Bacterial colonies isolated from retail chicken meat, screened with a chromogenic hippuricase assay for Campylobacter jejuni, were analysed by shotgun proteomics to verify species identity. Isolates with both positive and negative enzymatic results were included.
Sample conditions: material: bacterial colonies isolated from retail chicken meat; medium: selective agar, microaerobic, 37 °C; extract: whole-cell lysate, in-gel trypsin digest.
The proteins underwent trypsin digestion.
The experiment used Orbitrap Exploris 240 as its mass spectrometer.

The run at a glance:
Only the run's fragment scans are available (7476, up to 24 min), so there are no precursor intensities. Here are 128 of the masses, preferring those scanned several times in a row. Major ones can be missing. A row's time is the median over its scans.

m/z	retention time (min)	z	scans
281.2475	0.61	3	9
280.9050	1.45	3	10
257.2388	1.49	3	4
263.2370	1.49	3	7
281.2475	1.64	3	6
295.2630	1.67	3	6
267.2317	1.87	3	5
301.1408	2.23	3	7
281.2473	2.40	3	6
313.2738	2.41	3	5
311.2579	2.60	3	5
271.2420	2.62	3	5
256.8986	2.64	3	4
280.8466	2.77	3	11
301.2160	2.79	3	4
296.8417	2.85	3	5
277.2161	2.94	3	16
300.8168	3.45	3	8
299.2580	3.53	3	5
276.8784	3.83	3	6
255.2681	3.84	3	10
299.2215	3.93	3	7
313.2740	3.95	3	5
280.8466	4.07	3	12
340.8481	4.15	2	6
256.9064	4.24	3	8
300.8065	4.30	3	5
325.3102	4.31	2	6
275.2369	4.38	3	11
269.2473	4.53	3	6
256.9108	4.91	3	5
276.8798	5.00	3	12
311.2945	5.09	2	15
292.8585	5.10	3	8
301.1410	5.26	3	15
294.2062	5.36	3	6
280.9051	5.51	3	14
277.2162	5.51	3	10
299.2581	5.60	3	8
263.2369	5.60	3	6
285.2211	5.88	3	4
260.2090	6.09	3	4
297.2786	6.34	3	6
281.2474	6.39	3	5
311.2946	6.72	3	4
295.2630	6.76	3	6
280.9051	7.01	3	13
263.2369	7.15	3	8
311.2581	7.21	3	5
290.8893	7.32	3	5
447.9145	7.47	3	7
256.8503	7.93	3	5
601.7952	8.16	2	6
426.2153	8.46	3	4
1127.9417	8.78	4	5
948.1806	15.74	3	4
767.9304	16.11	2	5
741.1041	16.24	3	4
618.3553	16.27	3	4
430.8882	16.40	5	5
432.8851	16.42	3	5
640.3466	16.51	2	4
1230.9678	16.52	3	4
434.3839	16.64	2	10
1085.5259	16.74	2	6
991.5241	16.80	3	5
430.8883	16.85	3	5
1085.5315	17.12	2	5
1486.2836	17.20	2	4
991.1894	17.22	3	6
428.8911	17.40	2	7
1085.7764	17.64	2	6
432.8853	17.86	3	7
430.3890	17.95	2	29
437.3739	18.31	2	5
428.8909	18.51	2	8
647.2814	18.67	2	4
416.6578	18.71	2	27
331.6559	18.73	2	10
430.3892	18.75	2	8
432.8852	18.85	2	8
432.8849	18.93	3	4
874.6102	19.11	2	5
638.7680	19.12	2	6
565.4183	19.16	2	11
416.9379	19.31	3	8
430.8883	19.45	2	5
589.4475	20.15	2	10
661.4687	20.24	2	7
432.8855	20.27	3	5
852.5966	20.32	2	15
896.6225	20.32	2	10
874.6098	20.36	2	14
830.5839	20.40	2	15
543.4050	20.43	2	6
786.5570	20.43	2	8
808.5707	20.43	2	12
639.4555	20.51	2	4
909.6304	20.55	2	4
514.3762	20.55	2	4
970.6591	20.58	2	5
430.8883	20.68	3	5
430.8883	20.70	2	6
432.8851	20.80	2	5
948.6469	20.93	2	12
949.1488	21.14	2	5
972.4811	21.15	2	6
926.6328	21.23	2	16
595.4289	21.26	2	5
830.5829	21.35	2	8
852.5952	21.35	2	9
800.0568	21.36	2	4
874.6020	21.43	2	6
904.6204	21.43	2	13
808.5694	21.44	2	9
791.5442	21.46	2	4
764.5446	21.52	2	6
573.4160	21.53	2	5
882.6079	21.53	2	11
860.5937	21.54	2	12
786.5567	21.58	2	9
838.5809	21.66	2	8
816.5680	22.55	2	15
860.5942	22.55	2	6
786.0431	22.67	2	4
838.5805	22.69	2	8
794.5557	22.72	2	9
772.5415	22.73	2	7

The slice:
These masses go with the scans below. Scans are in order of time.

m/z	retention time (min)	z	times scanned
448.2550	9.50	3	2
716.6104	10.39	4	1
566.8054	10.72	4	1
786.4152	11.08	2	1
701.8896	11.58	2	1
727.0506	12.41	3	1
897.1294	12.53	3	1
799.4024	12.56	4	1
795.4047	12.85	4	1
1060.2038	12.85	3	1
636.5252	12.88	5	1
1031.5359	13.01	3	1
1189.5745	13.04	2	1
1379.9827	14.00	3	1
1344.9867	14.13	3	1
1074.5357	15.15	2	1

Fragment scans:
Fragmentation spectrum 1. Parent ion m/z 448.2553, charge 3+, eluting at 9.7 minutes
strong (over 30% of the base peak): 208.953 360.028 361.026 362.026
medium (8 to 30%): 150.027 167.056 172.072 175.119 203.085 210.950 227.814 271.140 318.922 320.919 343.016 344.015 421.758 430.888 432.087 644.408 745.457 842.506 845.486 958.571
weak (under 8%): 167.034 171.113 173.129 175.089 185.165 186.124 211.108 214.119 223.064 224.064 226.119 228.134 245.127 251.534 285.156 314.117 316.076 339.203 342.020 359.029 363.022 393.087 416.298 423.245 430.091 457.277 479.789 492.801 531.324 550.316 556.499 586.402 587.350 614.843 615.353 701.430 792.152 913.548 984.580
Peak annotations:
- y1, 175.119
- y3, 416.298
- y4, 531.324
- y5, 644.408
- y6, 745.457
- y7, 842.506
- y7++, 421.758
- y8, 913.548
- y8++, 457.277
- y9, 984.580
- b2, 228.134
- b2-NH3, 211.108
Proposed sequence: VQMAAPTLDKLR 0.99

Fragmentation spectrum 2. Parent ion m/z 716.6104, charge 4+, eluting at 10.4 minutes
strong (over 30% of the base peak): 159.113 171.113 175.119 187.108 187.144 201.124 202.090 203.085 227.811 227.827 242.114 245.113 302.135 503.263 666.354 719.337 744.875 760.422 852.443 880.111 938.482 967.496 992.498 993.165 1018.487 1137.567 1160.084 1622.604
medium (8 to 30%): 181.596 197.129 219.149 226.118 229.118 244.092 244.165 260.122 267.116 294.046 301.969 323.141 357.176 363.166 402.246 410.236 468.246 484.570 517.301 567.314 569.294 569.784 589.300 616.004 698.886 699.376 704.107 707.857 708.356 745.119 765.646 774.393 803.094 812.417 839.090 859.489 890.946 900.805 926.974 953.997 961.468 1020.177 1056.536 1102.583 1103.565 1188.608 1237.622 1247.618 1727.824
Peak annotations: no assignments
Proposed sequence: unknown

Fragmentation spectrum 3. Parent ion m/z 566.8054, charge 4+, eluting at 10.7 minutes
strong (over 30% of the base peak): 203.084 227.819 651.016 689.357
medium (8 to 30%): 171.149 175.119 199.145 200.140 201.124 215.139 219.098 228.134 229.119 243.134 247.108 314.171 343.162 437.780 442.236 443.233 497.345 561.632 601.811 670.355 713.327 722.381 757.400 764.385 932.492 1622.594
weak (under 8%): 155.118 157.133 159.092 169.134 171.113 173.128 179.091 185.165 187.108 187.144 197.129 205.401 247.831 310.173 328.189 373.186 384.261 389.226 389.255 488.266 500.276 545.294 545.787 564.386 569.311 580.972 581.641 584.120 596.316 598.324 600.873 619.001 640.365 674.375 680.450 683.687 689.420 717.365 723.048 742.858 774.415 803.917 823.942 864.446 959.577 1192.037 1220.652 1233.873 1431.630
Peak annotations:
- y1, 175.119
- y11++, 601.811
- y14++, 764.385
- y16+++, 580.972
- y18+++, 651.016
- y19+++, 689.357
- y20+++, 722.381
- b2, 199.145
- b3, 314.171
- b16++, 823.942
- a2, 171.149
- int. GLG, 228.134
- int. DGLG, 343.162
Proposed sequence: VVDPLGRPLDGLGEVETEGRR 0.90

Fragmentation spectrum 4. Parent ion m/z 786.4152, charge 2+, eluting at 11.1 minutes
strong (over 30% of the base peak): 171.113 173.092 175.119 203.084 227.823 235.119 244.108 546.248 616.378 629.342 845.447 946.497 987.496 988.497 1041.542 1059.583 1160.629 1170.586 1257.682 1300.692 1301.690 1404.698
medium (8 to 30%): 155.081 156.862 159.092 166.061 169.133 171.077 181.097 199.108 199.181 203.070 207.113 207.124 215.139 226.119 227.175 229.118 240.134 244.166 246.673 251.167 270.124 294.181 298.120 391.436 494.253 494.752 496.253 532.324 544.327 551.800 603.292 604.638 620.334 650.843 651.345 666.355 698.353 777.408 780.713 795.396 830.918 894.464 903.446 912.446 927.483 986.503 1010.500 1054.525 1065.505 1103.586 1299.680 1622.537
Peak annotations:
- y1, 175.119
- y6, 616.378
- y8, 845.447
- y9, 946.497
- y10, 1059.583
- y11, 1160.629
- y12, 1257.682
- y12++, 629.342
- b2, 244.108
- y12-H2O++, 620.334
- precursor-H2O++, 777.408
- int. GAP, 226.119
- imm. W, 159.092
Proposed sequence: WGAPTITNDGVTIAR 0.99

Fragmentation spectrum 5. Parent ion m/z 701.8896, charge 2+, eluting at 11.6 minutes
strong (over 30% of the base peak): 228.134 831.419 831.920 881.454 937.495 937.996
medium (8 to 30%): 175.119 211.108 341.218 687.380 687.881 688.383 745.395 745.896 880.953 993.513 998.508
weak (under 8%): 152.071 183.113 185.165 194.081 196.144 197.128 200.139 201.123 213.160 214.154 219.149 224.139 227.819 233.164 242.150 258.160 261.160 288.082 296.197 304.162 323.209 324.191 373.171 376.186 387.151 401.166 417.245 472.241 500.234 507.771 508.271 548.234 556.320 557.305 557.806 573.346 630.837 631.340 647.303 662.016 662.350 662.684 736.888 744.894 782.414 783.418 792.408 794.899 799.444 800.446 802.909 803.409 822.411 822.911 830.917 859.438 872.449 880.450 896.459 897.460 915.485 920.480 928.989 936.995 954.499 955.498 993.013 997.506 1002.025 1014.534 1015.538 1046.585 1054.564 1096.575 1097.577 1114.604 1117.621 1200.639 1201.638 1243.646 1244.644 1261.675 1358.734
Peak annotations:
- y1, 175.119
- y10, 1046.585
- y11, 1117.621
- b10, 1014.534
- b9-H2O, 897.460
- b11-H2O, 1097.577
- a2, 258.160
Proposed sequence: WVASAITGEVTLR 0.90
Probable second peptide in the scan: VQLVGDDLFVTNPERLER, 3+, precursor 700.71. Ions: b2 228.134, y2 304.162, b3 341.218, y3 417.245, y4 573.346, y6 799.444

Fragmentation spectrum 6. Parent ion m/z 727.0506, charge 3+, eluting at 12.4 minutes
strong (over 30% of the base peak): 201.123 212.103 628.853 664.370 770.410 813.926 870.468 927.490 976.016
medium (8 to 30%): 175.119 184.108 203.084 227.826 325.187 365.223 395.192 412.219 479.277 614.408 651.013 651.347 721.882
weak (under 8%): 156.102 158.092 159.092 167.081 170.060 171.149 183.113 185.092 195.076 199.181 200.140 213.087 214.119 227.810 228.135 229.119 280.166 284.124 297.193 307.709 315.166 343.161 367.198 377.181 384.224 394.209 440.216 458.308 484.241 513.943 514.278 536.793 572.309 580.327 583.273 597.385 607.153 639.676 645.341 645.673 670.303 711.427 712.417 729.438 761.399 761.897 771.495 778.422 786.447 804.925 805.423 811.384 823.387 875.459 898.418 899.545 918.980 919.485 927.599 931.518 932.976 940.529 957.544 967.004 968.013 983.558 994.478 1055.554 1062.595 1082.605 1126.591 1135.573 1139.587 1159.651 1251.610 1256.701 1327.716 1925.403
Peak annotations:
- y1, 175.119
- y4, 458.308
- y5, 614.408
- y5++, 307.709
- y6, 729.438
- y6++, 365.223
- y8, 957.544
- y8++, 479.277
- y9++, 536.793
- y10++, 572.309
- y11, 1256.701
- y11++, 628.853
- y12++, 664.370
- y13++, 721.882
- y14++, 770.410
- y15++, 813.926
- y16++, 870.468
- y17++, 927.490
- y18++, 976.016
- y18+++, 651.013
- b2, 229.119
- b4, 440.216
- y1-NH3, 158.092
- y5-NH3, 597.385
- y6-H2O, 711.427
- y6-NH3, 712.417
- y8-NH3, 940.529
- y9-NH3, 1055.554
- y10-NH3, 1126.591
- y14-H2O++, 761.399
- y14-NH3++, 761.897
- y15-H2O++, 804.925
- y17-NH3++, 918.980
- y18-H2O++, 967.004
- a2, 201.123
- a4, 412.219
- int. SP-H2O, 167.081
- int. PN-CO, 184.108
- int. SP, 185.092
- int. NI-CO, 200.140
- int. PN, 212.103
- int. PD, 213.087
- int. NI, 228.135
- int. PDA, 284.124
- int. NIS, 315.166
- int. IPN, 325.187
- int. PDALAD, 583.273
- y18+++ M+1, 651.347
- y17-NH3++ M+1, 919.485
Proposed sequence: DIPNISPDALADLDDRGIIR 0.99

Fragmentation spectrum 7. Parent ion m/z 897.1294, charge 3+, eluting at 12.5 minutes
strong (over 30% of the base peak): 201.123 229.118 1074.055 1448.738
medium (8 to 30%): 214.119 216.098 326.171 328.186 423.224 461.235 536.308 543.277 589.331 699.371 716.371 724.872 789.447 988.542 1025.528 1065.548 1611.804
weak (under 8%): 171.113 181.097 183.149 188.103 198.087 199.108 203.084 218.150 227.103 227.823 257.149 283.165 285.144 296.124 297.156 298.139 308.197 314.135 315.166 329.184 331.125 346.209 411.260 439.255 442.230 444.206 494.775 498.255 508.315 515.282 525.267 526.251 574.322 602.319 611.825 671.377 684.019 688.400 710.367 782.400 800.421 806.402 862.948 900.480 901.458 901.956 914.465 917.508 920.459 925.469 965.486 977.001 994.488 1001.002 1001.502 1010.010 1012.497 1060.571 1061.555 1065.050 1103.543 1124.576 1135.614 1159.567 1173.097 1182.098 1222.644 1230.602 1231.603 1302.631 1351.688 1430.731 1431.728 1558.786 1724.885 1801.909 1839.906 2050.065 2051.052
Peak annotations:
- y2, 218.150
- y3, 346.209
- y4, 461.235
- y5, 589.331
- y6, 688.400
- y7, 789.447
- y8, 917.508
- y9, 988.542
- y9++, 494.775
- y10, 1135.614
- y11, 1222.644
- y11++, 611.825
- y12, 1351.688
- y13, 1448.738
- y13++, 724.872
- y14, 1611.804
- y14++, 806.402
- y15, 1724.885
- y15++, 862.948
- y16, 1839.906
- y16++, 920.459
- y17++, 977.001
- y18, 2050.065
- y18++, 1025.528
- y19++, 1074.055
- y20++, 1124.576
- b2, 229.118
- b3, 328.186
- b4, 442.230
- b5, 543.277
- b9, 965.486
- y3-NH3, 329.184
- y4-NH3, 444.206
- y6-NH3, 671.377
- y8-NH3, 900.480
- y13-H2O, 1430.731
- y19-H2O++, 1065.050
- y19-NH3++, 1065.548
- y21-NH3++, 1173.097
- b5-H2O, 525.267
- b5-NH3, 526.251
- b10-H2O, 1060.571
- b10-NH3, 1061.555
- a2, 201.123
- a5, 515.282
- int. TP-CO, 171.113
- int. TP-H2O, 181.097
- int. NT-CO, 188.103
- int. NT-H2O, 198.087
- int. TP, 199.108
- int. VN, 214.119
- int. NT, 216.098
- int. PE, 227.103
- int. PES-H2O, 296.124
- int. VNT-H2O, 297.156
- int. PPL, 308.197
- int. PES, 314.135
- int. VNT, 315.166
- int. PLD, 326.171
- int. PPLD, 423.224
- int. PLDL, 439.255
- int. PPLDL, 536.308
- int. PLDLY, 602.319
- int. PPLDLY, 699.371
- y13-H2O M+1, 1431.728
- y18 M+1, 2051.052
Proposed sequence: DLVNTPPLDLYPESFAQTVKDQAK 0.99

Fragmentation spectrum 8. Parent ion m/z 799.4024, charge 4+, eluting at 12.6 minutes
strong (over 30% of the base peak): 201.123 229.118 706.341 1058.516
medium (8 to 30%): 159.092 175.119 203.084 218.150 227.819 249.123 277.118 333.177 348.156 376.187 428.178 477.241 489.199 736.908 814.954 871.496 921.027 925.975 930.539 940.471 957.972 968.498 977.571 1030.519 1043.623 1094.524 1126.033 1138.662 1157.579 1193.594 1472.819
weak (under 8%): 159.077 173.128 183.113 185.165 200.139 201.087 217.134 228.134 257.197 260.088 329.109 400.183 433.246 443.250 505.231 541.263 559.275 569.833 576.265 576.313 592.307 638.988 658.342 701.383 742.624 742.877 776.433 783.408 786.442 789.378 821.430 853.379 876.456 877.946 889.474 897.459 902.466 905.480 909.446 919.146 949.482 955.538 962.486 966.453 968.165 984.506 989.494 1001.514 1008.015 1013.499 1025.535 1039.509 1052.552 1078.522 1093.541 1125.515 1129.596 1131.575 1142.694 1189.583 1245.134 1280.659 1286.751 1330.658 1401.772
Peak annotations:
- y2, 218.150
- y3, 333.177
- y6, 706.341
- y7, 853.379
- y8, 966.453
- y9, 1094.524
- y10, 1193.594
- y11, 1330.658
- y15++, 909.446
- y16++, 957.972
- y16+++, 638.988
- y17++, 1039.509
- y19++, 1125.515
- y20++, 1189.583
- y23+++, 897.459
- y24+++, 940.471
- y25+++, 989.494
- b2, 229.118
- b3, 376.187
- b4, 505.231
- b5, 576.265
- b11, 1280.659
- b17++, 1001.514
- b21++, 1245.134
- y2-H2O, 200.139
- y7-CH4SO, 789.378
- y8-CH4SO, 902.466
- y10-CH4SO, 1129.596
- y16-CH4SO++, 925.975
- y17-H2O++, 1030.519
- y20-CH4SO++, 1157.579
- a2, 201.123
- precursor-CH4SO++++, 783.408
- int. FEA, 348.156
- int. PFED, 489.199
- imm. W, 159.092
Proposed sequence: DLFEAIKKGDYPSWTLHVQIM(ox)PFEDAK 0.98

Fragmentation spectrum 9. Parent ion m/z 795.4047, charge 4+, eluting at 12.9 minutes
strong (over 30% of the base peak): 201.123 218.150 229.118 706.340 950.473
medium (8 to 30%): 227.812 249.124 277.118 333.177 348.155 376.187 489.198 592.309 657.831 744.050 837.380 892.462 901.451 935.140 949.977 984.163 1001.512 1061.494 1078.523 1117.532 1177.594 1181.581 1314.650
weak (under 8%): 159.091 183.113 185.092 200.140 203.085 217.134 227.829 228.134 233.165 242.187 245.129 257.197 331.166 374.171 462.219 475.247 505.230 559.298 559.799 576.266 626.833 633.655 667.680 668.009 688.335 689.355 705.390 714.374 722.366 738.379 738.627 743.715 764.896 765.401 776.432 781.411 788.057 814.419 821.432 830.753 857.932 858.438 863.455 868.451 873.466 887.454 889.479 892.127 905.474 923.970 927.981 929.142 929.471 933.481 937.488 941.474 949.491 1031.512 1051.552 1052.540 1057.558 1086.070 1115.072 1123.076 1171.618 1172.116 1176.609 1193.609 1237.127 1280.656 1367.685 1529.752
Against scan 8, the neutral mass is about 15.99 Da lighter. The peaks in common include that scan's b3, b4, b5, b11, b17++, y2, y3 and y6. Moved by the same mass, divided by the ion's charge: scan 8's b21++ to 1237.127, y7 to 837.380, y8 to 950.473, y9 to 1078.523, y10 to 1177.594.
Peak annotations:
- y2, 218.150
- y3, 333.177
- y4, 462.219
- y6, 706.340
- y7, 837.380
- y8, 950.473
- y9, 1078.523
- y10, 1177.594
- y11, 1314.650
- y11++, 657.831
- y12++, 714.374
- y13++, 764.896
- y14++, 857.932
- y15++, 901.451
- y16++, 949.977
- y16+++, 633.655
- y17++, 1031.512
- y19++, 1117.532
- y20++, 1181.581
- y20+++, 788.057
- y21+++, 830.753
- y22+++, 868.451
- y23+++, 892.127
- y24+++, 935.140
- y25+++, 984.163
- y25++++, 738.379
- b2, 229.118
- b3, 376.187
- b4, 505.230
- b5, 576.266
- b6, 689.355
- b10++, 559.298
- b11, 1280.656
- b17++, 1001.512
- b17+++, 668.009
- b19++, 1115.072
- b19+++, 743.715
- b20++, 1171.618
- b20+++, 781.411
- b21++, 1237.127
- y2-H2O, 200.140
- y6-H2O, 688.335
- y9-NH3, 1061.494
- y16-NH3++, 941.474
- b16-H2O++, 923.970
- a2, 201.123
- int. PS, 185.092
- int. PF-CO, 217.134
- int. VQ, 228.134
- int. IK, 242.187
- int. PF, 245.129
- int. FE-CO, 249.124
- int. KK, 257.197
- int. FE, 277.118
- int. FEA, 348.155
- int. PFE, 374.171
- int. PFED, 489.198
- int. PSWTLH, 722.366
- imm. W, 159.091
- y25++++ M+1, 738.627
- b19+++ M+1, 744.050
- y13++ M+1, 765.401
- y14++ M+1, 858.438
- y23+++ M+1, 892.462
- b20++ M+1, 1172.116
Proposed sequence: DLFEAIKKGDYPSWTLHVQIMPFEDAK 0.99

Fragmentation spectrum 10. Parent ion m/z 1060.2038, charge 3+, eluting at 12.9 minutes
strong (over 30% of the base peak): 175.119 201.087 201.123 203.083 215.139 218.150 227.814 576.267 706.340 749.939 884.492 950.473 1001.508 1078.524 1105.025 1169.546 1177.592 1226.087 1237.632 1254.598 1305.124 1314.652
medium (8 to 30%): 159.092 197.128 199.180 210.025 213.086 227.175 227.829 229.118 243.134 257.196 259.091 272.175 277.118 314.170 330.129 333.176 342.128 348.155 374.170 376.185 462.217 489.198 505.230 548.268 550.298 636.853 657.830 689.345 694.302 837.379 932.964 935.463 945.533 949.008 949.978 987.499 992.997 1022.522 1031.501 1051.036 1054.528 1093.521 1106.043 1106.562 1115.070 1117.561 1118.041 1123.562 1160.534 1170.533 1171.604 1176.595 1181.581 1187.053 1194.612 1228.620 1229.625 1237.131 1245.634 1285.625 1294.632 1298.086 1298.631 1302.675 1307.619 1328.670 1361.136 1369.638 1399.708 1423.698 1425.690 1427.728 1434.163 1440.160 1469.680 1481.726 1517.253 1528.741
Same neutral mass as scan 9, in a different charge state and at about the same time. Recurring here: that scan's y8, y9, y10, y11, y11++, y16++, y17++ and y20++.
Peak annotations:
- y2, 218.150
- y3, 333.176
- y4, 462.217
- y6, 706.340
- y7, 837.379
- y8, 950.473
- y9, 1078.524
- y10, 1177.592
- y11, 1314.652
- y11++, 657.830
- y12, 1427.728
- y16++, 949.978
- y17++, 1031.501
- y20++, 1181.581
- y21++, 1245.634
- b2, 229.118
- b3, 376.185
- b4, 505.230
- b5, 576.267
- b6, 689.345
- b8, 945.533
- b17++, 1001.508
- b18++, 1051.036
- b19++, 1115.070
- b20++, 1171.604
- b21++, 1237.131
- b24++, 1423.698
- y23-H2O++, 1328.670
- b10-H2O++, 550.298
- b17-NH3++, 992.997
- b19-NH3++, 1106.562
- b21-NH3++, 1228.620
- a2, 201.123
- a5, 548.268
- precursor-NH3+++, 1054.528
- int. EAI, 314.170
- int. FEA, 348.155
- int. PFE, 374.170
- int. PFED, 489.198
- imm. W, 159.092
- b21++ M+1, 1237.632
Proposed sequence: DLFEAIKKGDYPSWTLHVQIMPFEDAK 0.99

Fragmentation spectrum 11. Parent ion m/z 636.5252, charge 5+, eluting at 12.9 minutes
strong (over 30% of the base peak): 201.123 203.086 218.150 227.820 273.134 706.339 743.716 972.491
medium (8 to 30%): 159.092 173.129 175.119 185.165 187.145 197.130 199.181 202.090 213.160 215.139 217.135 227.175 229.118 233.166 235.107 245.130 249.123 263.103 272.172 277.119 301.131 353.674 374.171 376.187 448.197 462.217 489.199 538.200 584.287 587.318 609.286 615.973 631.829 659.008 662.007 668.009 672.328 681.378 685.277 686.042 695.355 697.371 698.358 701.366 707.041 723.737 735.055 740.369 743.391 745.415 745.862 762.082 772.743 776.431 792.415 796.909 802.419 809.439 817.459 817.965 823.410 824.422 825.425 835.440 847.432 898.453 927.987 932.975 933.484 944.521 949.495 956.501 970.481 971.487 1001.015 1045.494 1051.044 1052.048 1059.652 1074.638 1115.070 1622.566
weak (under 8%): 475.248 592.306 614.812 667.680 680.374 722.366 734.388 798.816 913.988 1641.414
The same neutral mass as scan 10, in a different charge state and at about the same time. Shared peaks include that scan's b2, b3, b18++, b19++, y2, y4 and y6.
Peak annotations:
- y2, 218.150
- y4, 462.217
- y5, 609.286
- y6, 706.339
- y6++, 353.674
- b2, 229.118
- b3, 376.187
- b16++, 932.975
- b17+++, 668.009
- b18++, 1051.044
- b19++, 1115.070
- b19+++, 743.716
- b11-H2O++, 631.829
- a2, 201.123
- int. PFE, 374.171
- int. PFED, 489.199
- int. PSWTLH, 722.366
- imm. W, 159.092
- b16++ M+1, 933.484
Proposed sequence: DLFEAIKKGDYPSWTLHVQIMPFEDAK 0.90

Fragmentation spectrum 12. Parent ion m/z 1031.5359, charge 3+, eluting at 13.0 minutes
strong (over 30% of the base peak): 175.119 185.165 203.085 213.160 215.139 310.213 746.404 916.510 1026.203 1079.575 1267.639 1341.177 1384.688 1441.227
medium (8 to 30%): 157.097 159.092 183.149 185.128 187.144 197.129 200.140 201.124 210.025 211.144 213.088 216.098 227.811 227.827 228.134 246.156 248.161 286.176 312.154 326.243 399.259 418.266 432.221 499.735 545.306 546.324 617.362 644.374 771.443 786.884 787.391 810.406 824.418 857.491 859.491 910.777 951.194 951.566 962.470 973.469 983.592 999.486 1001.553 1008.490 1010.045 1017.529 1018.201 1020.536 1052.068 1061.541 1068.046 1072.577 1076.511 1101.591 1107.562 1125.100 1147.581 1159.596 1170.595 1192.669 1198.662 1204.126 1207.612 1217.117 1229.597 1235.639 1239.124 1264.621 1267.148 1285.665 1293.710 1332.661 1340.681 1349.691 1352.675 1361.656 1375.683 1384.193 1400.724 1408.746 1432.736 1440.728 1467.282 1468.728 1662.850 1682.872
Peak annotations:
- y1, 175.119
- y2, 246.156
- y4, 432.221
- y5, 545.306
- y6, 644.374
- y8, 857.491
- y10, 1072.577
- y11, 1235.639
- y12, 1349.691
- y15++, 824.418
- y19++, 1052.068
- y20++, 1101.591
- y23++, 1267.148
- y24++, 1340.681
- y25++, 1384.193
- y26++, 1440.728
- b2, 213.160
- b3, 326.243
- b10, 1061.541
- y12-NH3, 1332.661
- y22-H2O++, 1207.612
- y25-NH3++, 1375.683
- a2, 185.165
- y23++ M+1, 1267.639
- y24++ M+1, 1341.177
- y25++ M+1, 1384.688
- y26++ M+1, 1441.227
Proposed sequence: VLLSFTDDVAERVLANNYSQNVVLGEAR 0.99
Probable second peptide in the scan: LTIAVNNDSPAKTIEDLKTMGDDYNNTLYGIEAGAGLTK, 4+, precursor 1032.52. Ions: b2 215.139, y2 248.161, b4 399.259, y4 418.266, y6 546.324, y7 617.362, y8 746.404, y9 859.491, y10 916.510, y11 1079.575, y13 1293.710, b16 1682.872

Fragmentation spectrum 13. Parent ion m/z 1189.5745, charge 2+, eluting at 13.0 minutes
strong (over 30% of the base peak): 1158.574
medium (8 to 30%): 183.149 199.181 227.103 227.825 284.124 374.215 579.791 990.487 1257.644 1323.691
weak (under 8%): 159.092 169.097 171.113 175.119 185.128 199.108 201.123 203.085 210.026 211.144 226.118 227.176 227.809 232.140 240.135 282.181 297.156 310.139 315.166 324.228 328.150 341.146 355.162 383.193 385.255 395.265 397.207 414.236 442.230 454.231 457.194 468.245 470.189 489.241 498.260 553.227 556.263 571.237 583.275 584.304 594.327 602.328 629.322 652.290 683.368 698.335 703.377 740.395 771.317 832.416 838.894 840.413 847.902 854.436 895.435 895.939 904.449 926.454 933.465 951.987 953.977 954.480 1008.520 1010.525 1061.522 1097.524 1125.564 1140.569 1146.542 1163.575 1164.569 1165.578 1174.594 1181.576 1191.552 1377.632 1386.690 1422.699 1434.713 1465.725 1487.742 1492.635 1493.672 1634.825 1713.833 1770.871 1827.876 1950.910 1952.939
Peak annotations:
- y1, 175.119
- y11, 1191.552
- y13, 1377.632
- y14, 1492.635
- y18, 1950.910
- b2, 201.123
- b3, 315.166
- b3-H2O, 297.156
- imm. W, 159.092
Proposed sequence: VTNLPTFIDADTGWGEAMNVAR 0.90

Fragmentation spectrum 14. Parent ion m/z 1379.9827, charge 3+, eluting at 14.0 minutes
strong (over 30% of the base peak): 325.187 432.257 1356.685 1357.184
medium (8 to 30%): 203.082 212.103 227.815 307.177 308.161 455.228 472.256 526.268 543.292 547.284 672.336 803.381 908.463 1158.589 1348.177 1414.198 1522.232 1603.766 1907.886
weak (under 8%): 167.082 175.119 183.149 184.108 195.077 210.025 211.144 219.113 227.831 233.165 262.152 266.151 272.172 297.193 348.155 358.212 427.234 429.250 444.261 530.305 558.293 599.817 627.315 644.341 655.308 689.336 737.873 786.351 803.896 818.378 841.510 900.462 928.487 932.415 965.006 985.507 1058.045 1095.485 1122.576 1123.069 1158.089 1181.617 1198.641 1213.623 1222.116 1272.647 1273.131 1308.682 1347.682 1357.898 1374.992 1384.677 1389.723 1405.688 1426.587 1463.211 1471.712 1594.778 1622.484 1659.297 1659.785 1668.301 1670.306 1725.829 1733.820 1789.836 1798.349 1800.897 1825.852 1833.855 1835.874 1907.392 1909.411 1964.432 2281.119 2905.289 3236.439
Peak annotations:
- y1, 175.119
- y2, 262.152
- y4, 432.257
- y5, 547.284
- y9, 928.487
- y10, 985.507
- y12, 1198.641
- y12++, 599.817
- y14++, 737.873
- y17++, 908.463
- y18++, 965.006
- y19++, 1058.045
- y20++, 1122.576
- y21++, 1158.089
- y22++, 1222.116
- y23++, 1272.647
- y25++, 1356.685
- y26++, 1414.198
- y27++, 1471.712
- y28++, 1522.232
- y29++, 1603.766
- y30++, 1668.301
- y31++, 1733.820
- y33++, 1833.855
- y34++, 1907.392
- b2, 212.103
- b3, 325.187
- b4, 472.256
- b5, 543.292
- b6, 672.336
- b7, 803.381
- b8, 932.415
- b9, 1095.485
- b12, 1426.587
- y3-NH3, 358.212
- y25-H2O++, 1347.682
- y25-NH3++, 1348.177
- y26-NH3++, 1405.688
- y27-NH3++, 1463.211
- y30-H2O++, 1659.297
- y30-NH3++, 1659.785
- b2-NH3, 195.077
- b3-H2O, 307.177
- b3-NH3, 308.161
- b4-NH3, 455.228
- b5-NH3, 526.268
- b6-NH3, 655.308
- b7-NH3, 786.351
- a2, 184.108
- a3, 297.193
- a4, 444.261
- a6, 644.341
- int. PL-CO, 183.149
- int. PL, 211.144
- int. FA, 219.113
- int. FAE, 348.155
- int. PLFA, 429.250
- int. PLFAE, 558.293
- int. PLFAEM, 689.336
- y20++ M+1, 1123.069
- y25++ M+1, 1357.184
- y34++ M+1, 1907.886
Proposed sequence: NPLFAEMEYTDDPATQAEWLPLMFEGRGPGQVN(deam)GISR 0.99

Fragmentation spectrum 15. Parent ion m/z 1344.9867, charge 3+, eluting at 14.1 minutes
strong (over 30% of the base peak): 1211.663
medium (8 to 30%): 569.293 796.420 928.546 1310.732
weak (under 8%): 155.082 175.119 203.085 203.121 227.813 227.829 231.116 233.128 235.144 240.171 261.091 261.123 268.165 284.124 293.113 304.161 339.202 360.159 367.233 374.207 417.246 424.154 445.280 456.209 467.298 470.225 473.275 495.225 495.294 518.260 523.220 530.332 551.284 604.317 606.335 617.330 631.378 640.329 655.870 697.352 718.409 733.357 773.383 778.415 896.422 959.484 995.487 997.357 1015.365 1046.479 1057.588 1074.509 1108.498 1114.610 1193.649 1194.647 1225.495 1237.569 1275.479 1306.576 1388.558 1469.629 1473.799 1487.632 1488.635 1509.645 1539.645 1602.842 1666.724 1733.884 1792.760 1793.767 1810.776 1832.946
Peak annotations:
- y1, 175.119
- y2, 304.161
- y3, 417.246
- y4, 530.332
- y5, 631.378
- y6, 718.409
- y8, 928.546
- y9, 1057.588
- y10, 1114.610
- y11, 1211.663
- y11++, 606.335
- y12, 1310.732
- y12++, 655.870
- y13, 1473.799
- y14, 1602.842
- y15, 1733.884
- y16, 1832.946
- b5, 456.209
- b6, 569.293
- b7, 640.329
- b8, 697.352
- b9, 796.420
- b10, 959.484
- b11, 1074.509
- b12, 1237.569
- b16, 1666.724
- b18, 1810.776
- y11-H2O, 1193.649
- y11-NH3, 1194.647
- b3-H2O, 284.124
- b6-H2O, 551.284
- b9-H2O, 778.415
- b18-H2O, 1792.760
- int. PG, 155.082
- int. VM-CO, 203.121
- int. VM, 231.116
- int. ME, 261.091
- int. PGI, 268.165
- int. EY, 293.113
- int. PGIA, 339.202
- int. VME, 360.159
- int. MEY, 424.154
- int. PGIAGV, 495.294
- int. VMEY, 523.220
- b18-H2O M+1, 1793.767
Proposed sequence: VSDPGIAGVYDYGDEQGSP(ox)YLVMEYVPGEPLSTIIER via the M+1 peak 0.65; else VSDPGIAGVYDYGDEQGSPYLVM(ox)EYVPGEPLSTIIER via the M+1 peak 0.30
Localization is not certain.

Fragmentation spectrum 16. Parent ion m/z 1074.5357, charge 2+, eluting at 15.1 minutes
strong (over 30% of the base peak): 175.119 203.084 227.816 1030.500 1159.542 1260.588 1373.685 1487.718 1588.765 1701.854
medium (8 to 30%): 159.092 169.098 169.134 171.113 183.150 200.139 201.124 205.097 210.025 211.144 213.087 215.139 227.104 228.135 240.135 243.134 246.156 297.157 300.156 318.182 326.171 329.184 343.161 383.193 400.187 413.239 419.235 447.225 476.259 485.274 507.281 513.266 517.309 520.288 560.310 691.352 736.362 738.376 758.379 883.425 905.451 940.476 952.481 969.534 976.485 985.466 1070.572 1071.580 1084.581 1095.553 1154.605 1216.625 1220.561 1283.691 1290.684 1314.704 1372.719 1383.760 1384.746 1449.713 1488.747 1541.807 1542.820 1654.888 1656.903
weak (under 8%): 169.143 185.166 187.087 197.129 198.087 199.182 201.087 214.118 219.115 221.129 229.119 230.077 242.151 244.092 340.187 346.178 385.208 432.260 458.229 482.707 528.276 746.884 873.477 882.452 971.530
Peak annotations:
- y1, 175.119
- y3, 419.235
- y4, 520.288
- y6, 736.362
- y7, 883.425
- y8, 1030.500
- y9, 1159.542
- y10, 1260.588
- y11, 1373.685
- y12, 1487.718
- y13, 1588.765
- y14, 1701.854
- b2, 205.097
- b3, 318.182
- b4, 447.225
- b5, 560.310
- b2-H2O, 187.087
- b7-NH3, 758.379
- b9-H2O, 971.530
- int. GLE, 300.156
- int. LTN, 329.184
- int. TPF, 346.178
- int. GLEL, 413.239
Proposed sequence: FGLELTNLTEFFSETPFR 0.99

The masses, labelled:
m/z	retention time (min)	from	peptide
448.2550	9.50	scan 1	VQMAAPTLDKLR
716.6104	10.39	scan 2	unknown
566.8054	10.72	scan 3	VVDPLGRPLDGLGEVETEGRR
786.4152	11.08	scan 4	WGAPTITNDGVTIAR
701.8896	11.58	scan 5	WVASAITGEVTLR
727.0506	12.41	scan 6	DIPNISPDALADLDDRGIIR
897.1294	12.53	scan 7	DLVNTPPLDLYPESFAQTVKDQAK
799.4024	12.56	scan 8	DLFEAIKKGDYPSWTLHVQIM(ox)PFEDAK
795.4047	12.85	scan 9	DLFEAIKKGDYPSWTLHVQIMPFEDAK
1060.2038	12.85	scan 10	DLFEAIKKGDYPSWTLHVQIMPFEDAK
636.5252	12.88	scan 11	DLFEAIKKGDYPSWTLHVQIMPFEDAK
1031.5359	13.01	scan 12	VLLSFTDDVAERVLANNYSQNVVLGEAR
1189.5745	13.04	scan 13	VTNLPTFIDADTGWGEAMNVAR
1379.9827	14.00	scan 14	NPLFAEMEYTDDPATQAEWLPLMFEGRGPGQVN(deam)GISR
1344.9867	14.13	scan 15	VSDPGIAGVYDYGDEQGSP(ox)YLVMEYVPGEPLSTIIER via the M+1 peak (site uncertain)
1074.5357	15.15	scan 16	FGLELTNLTEFFSETPFR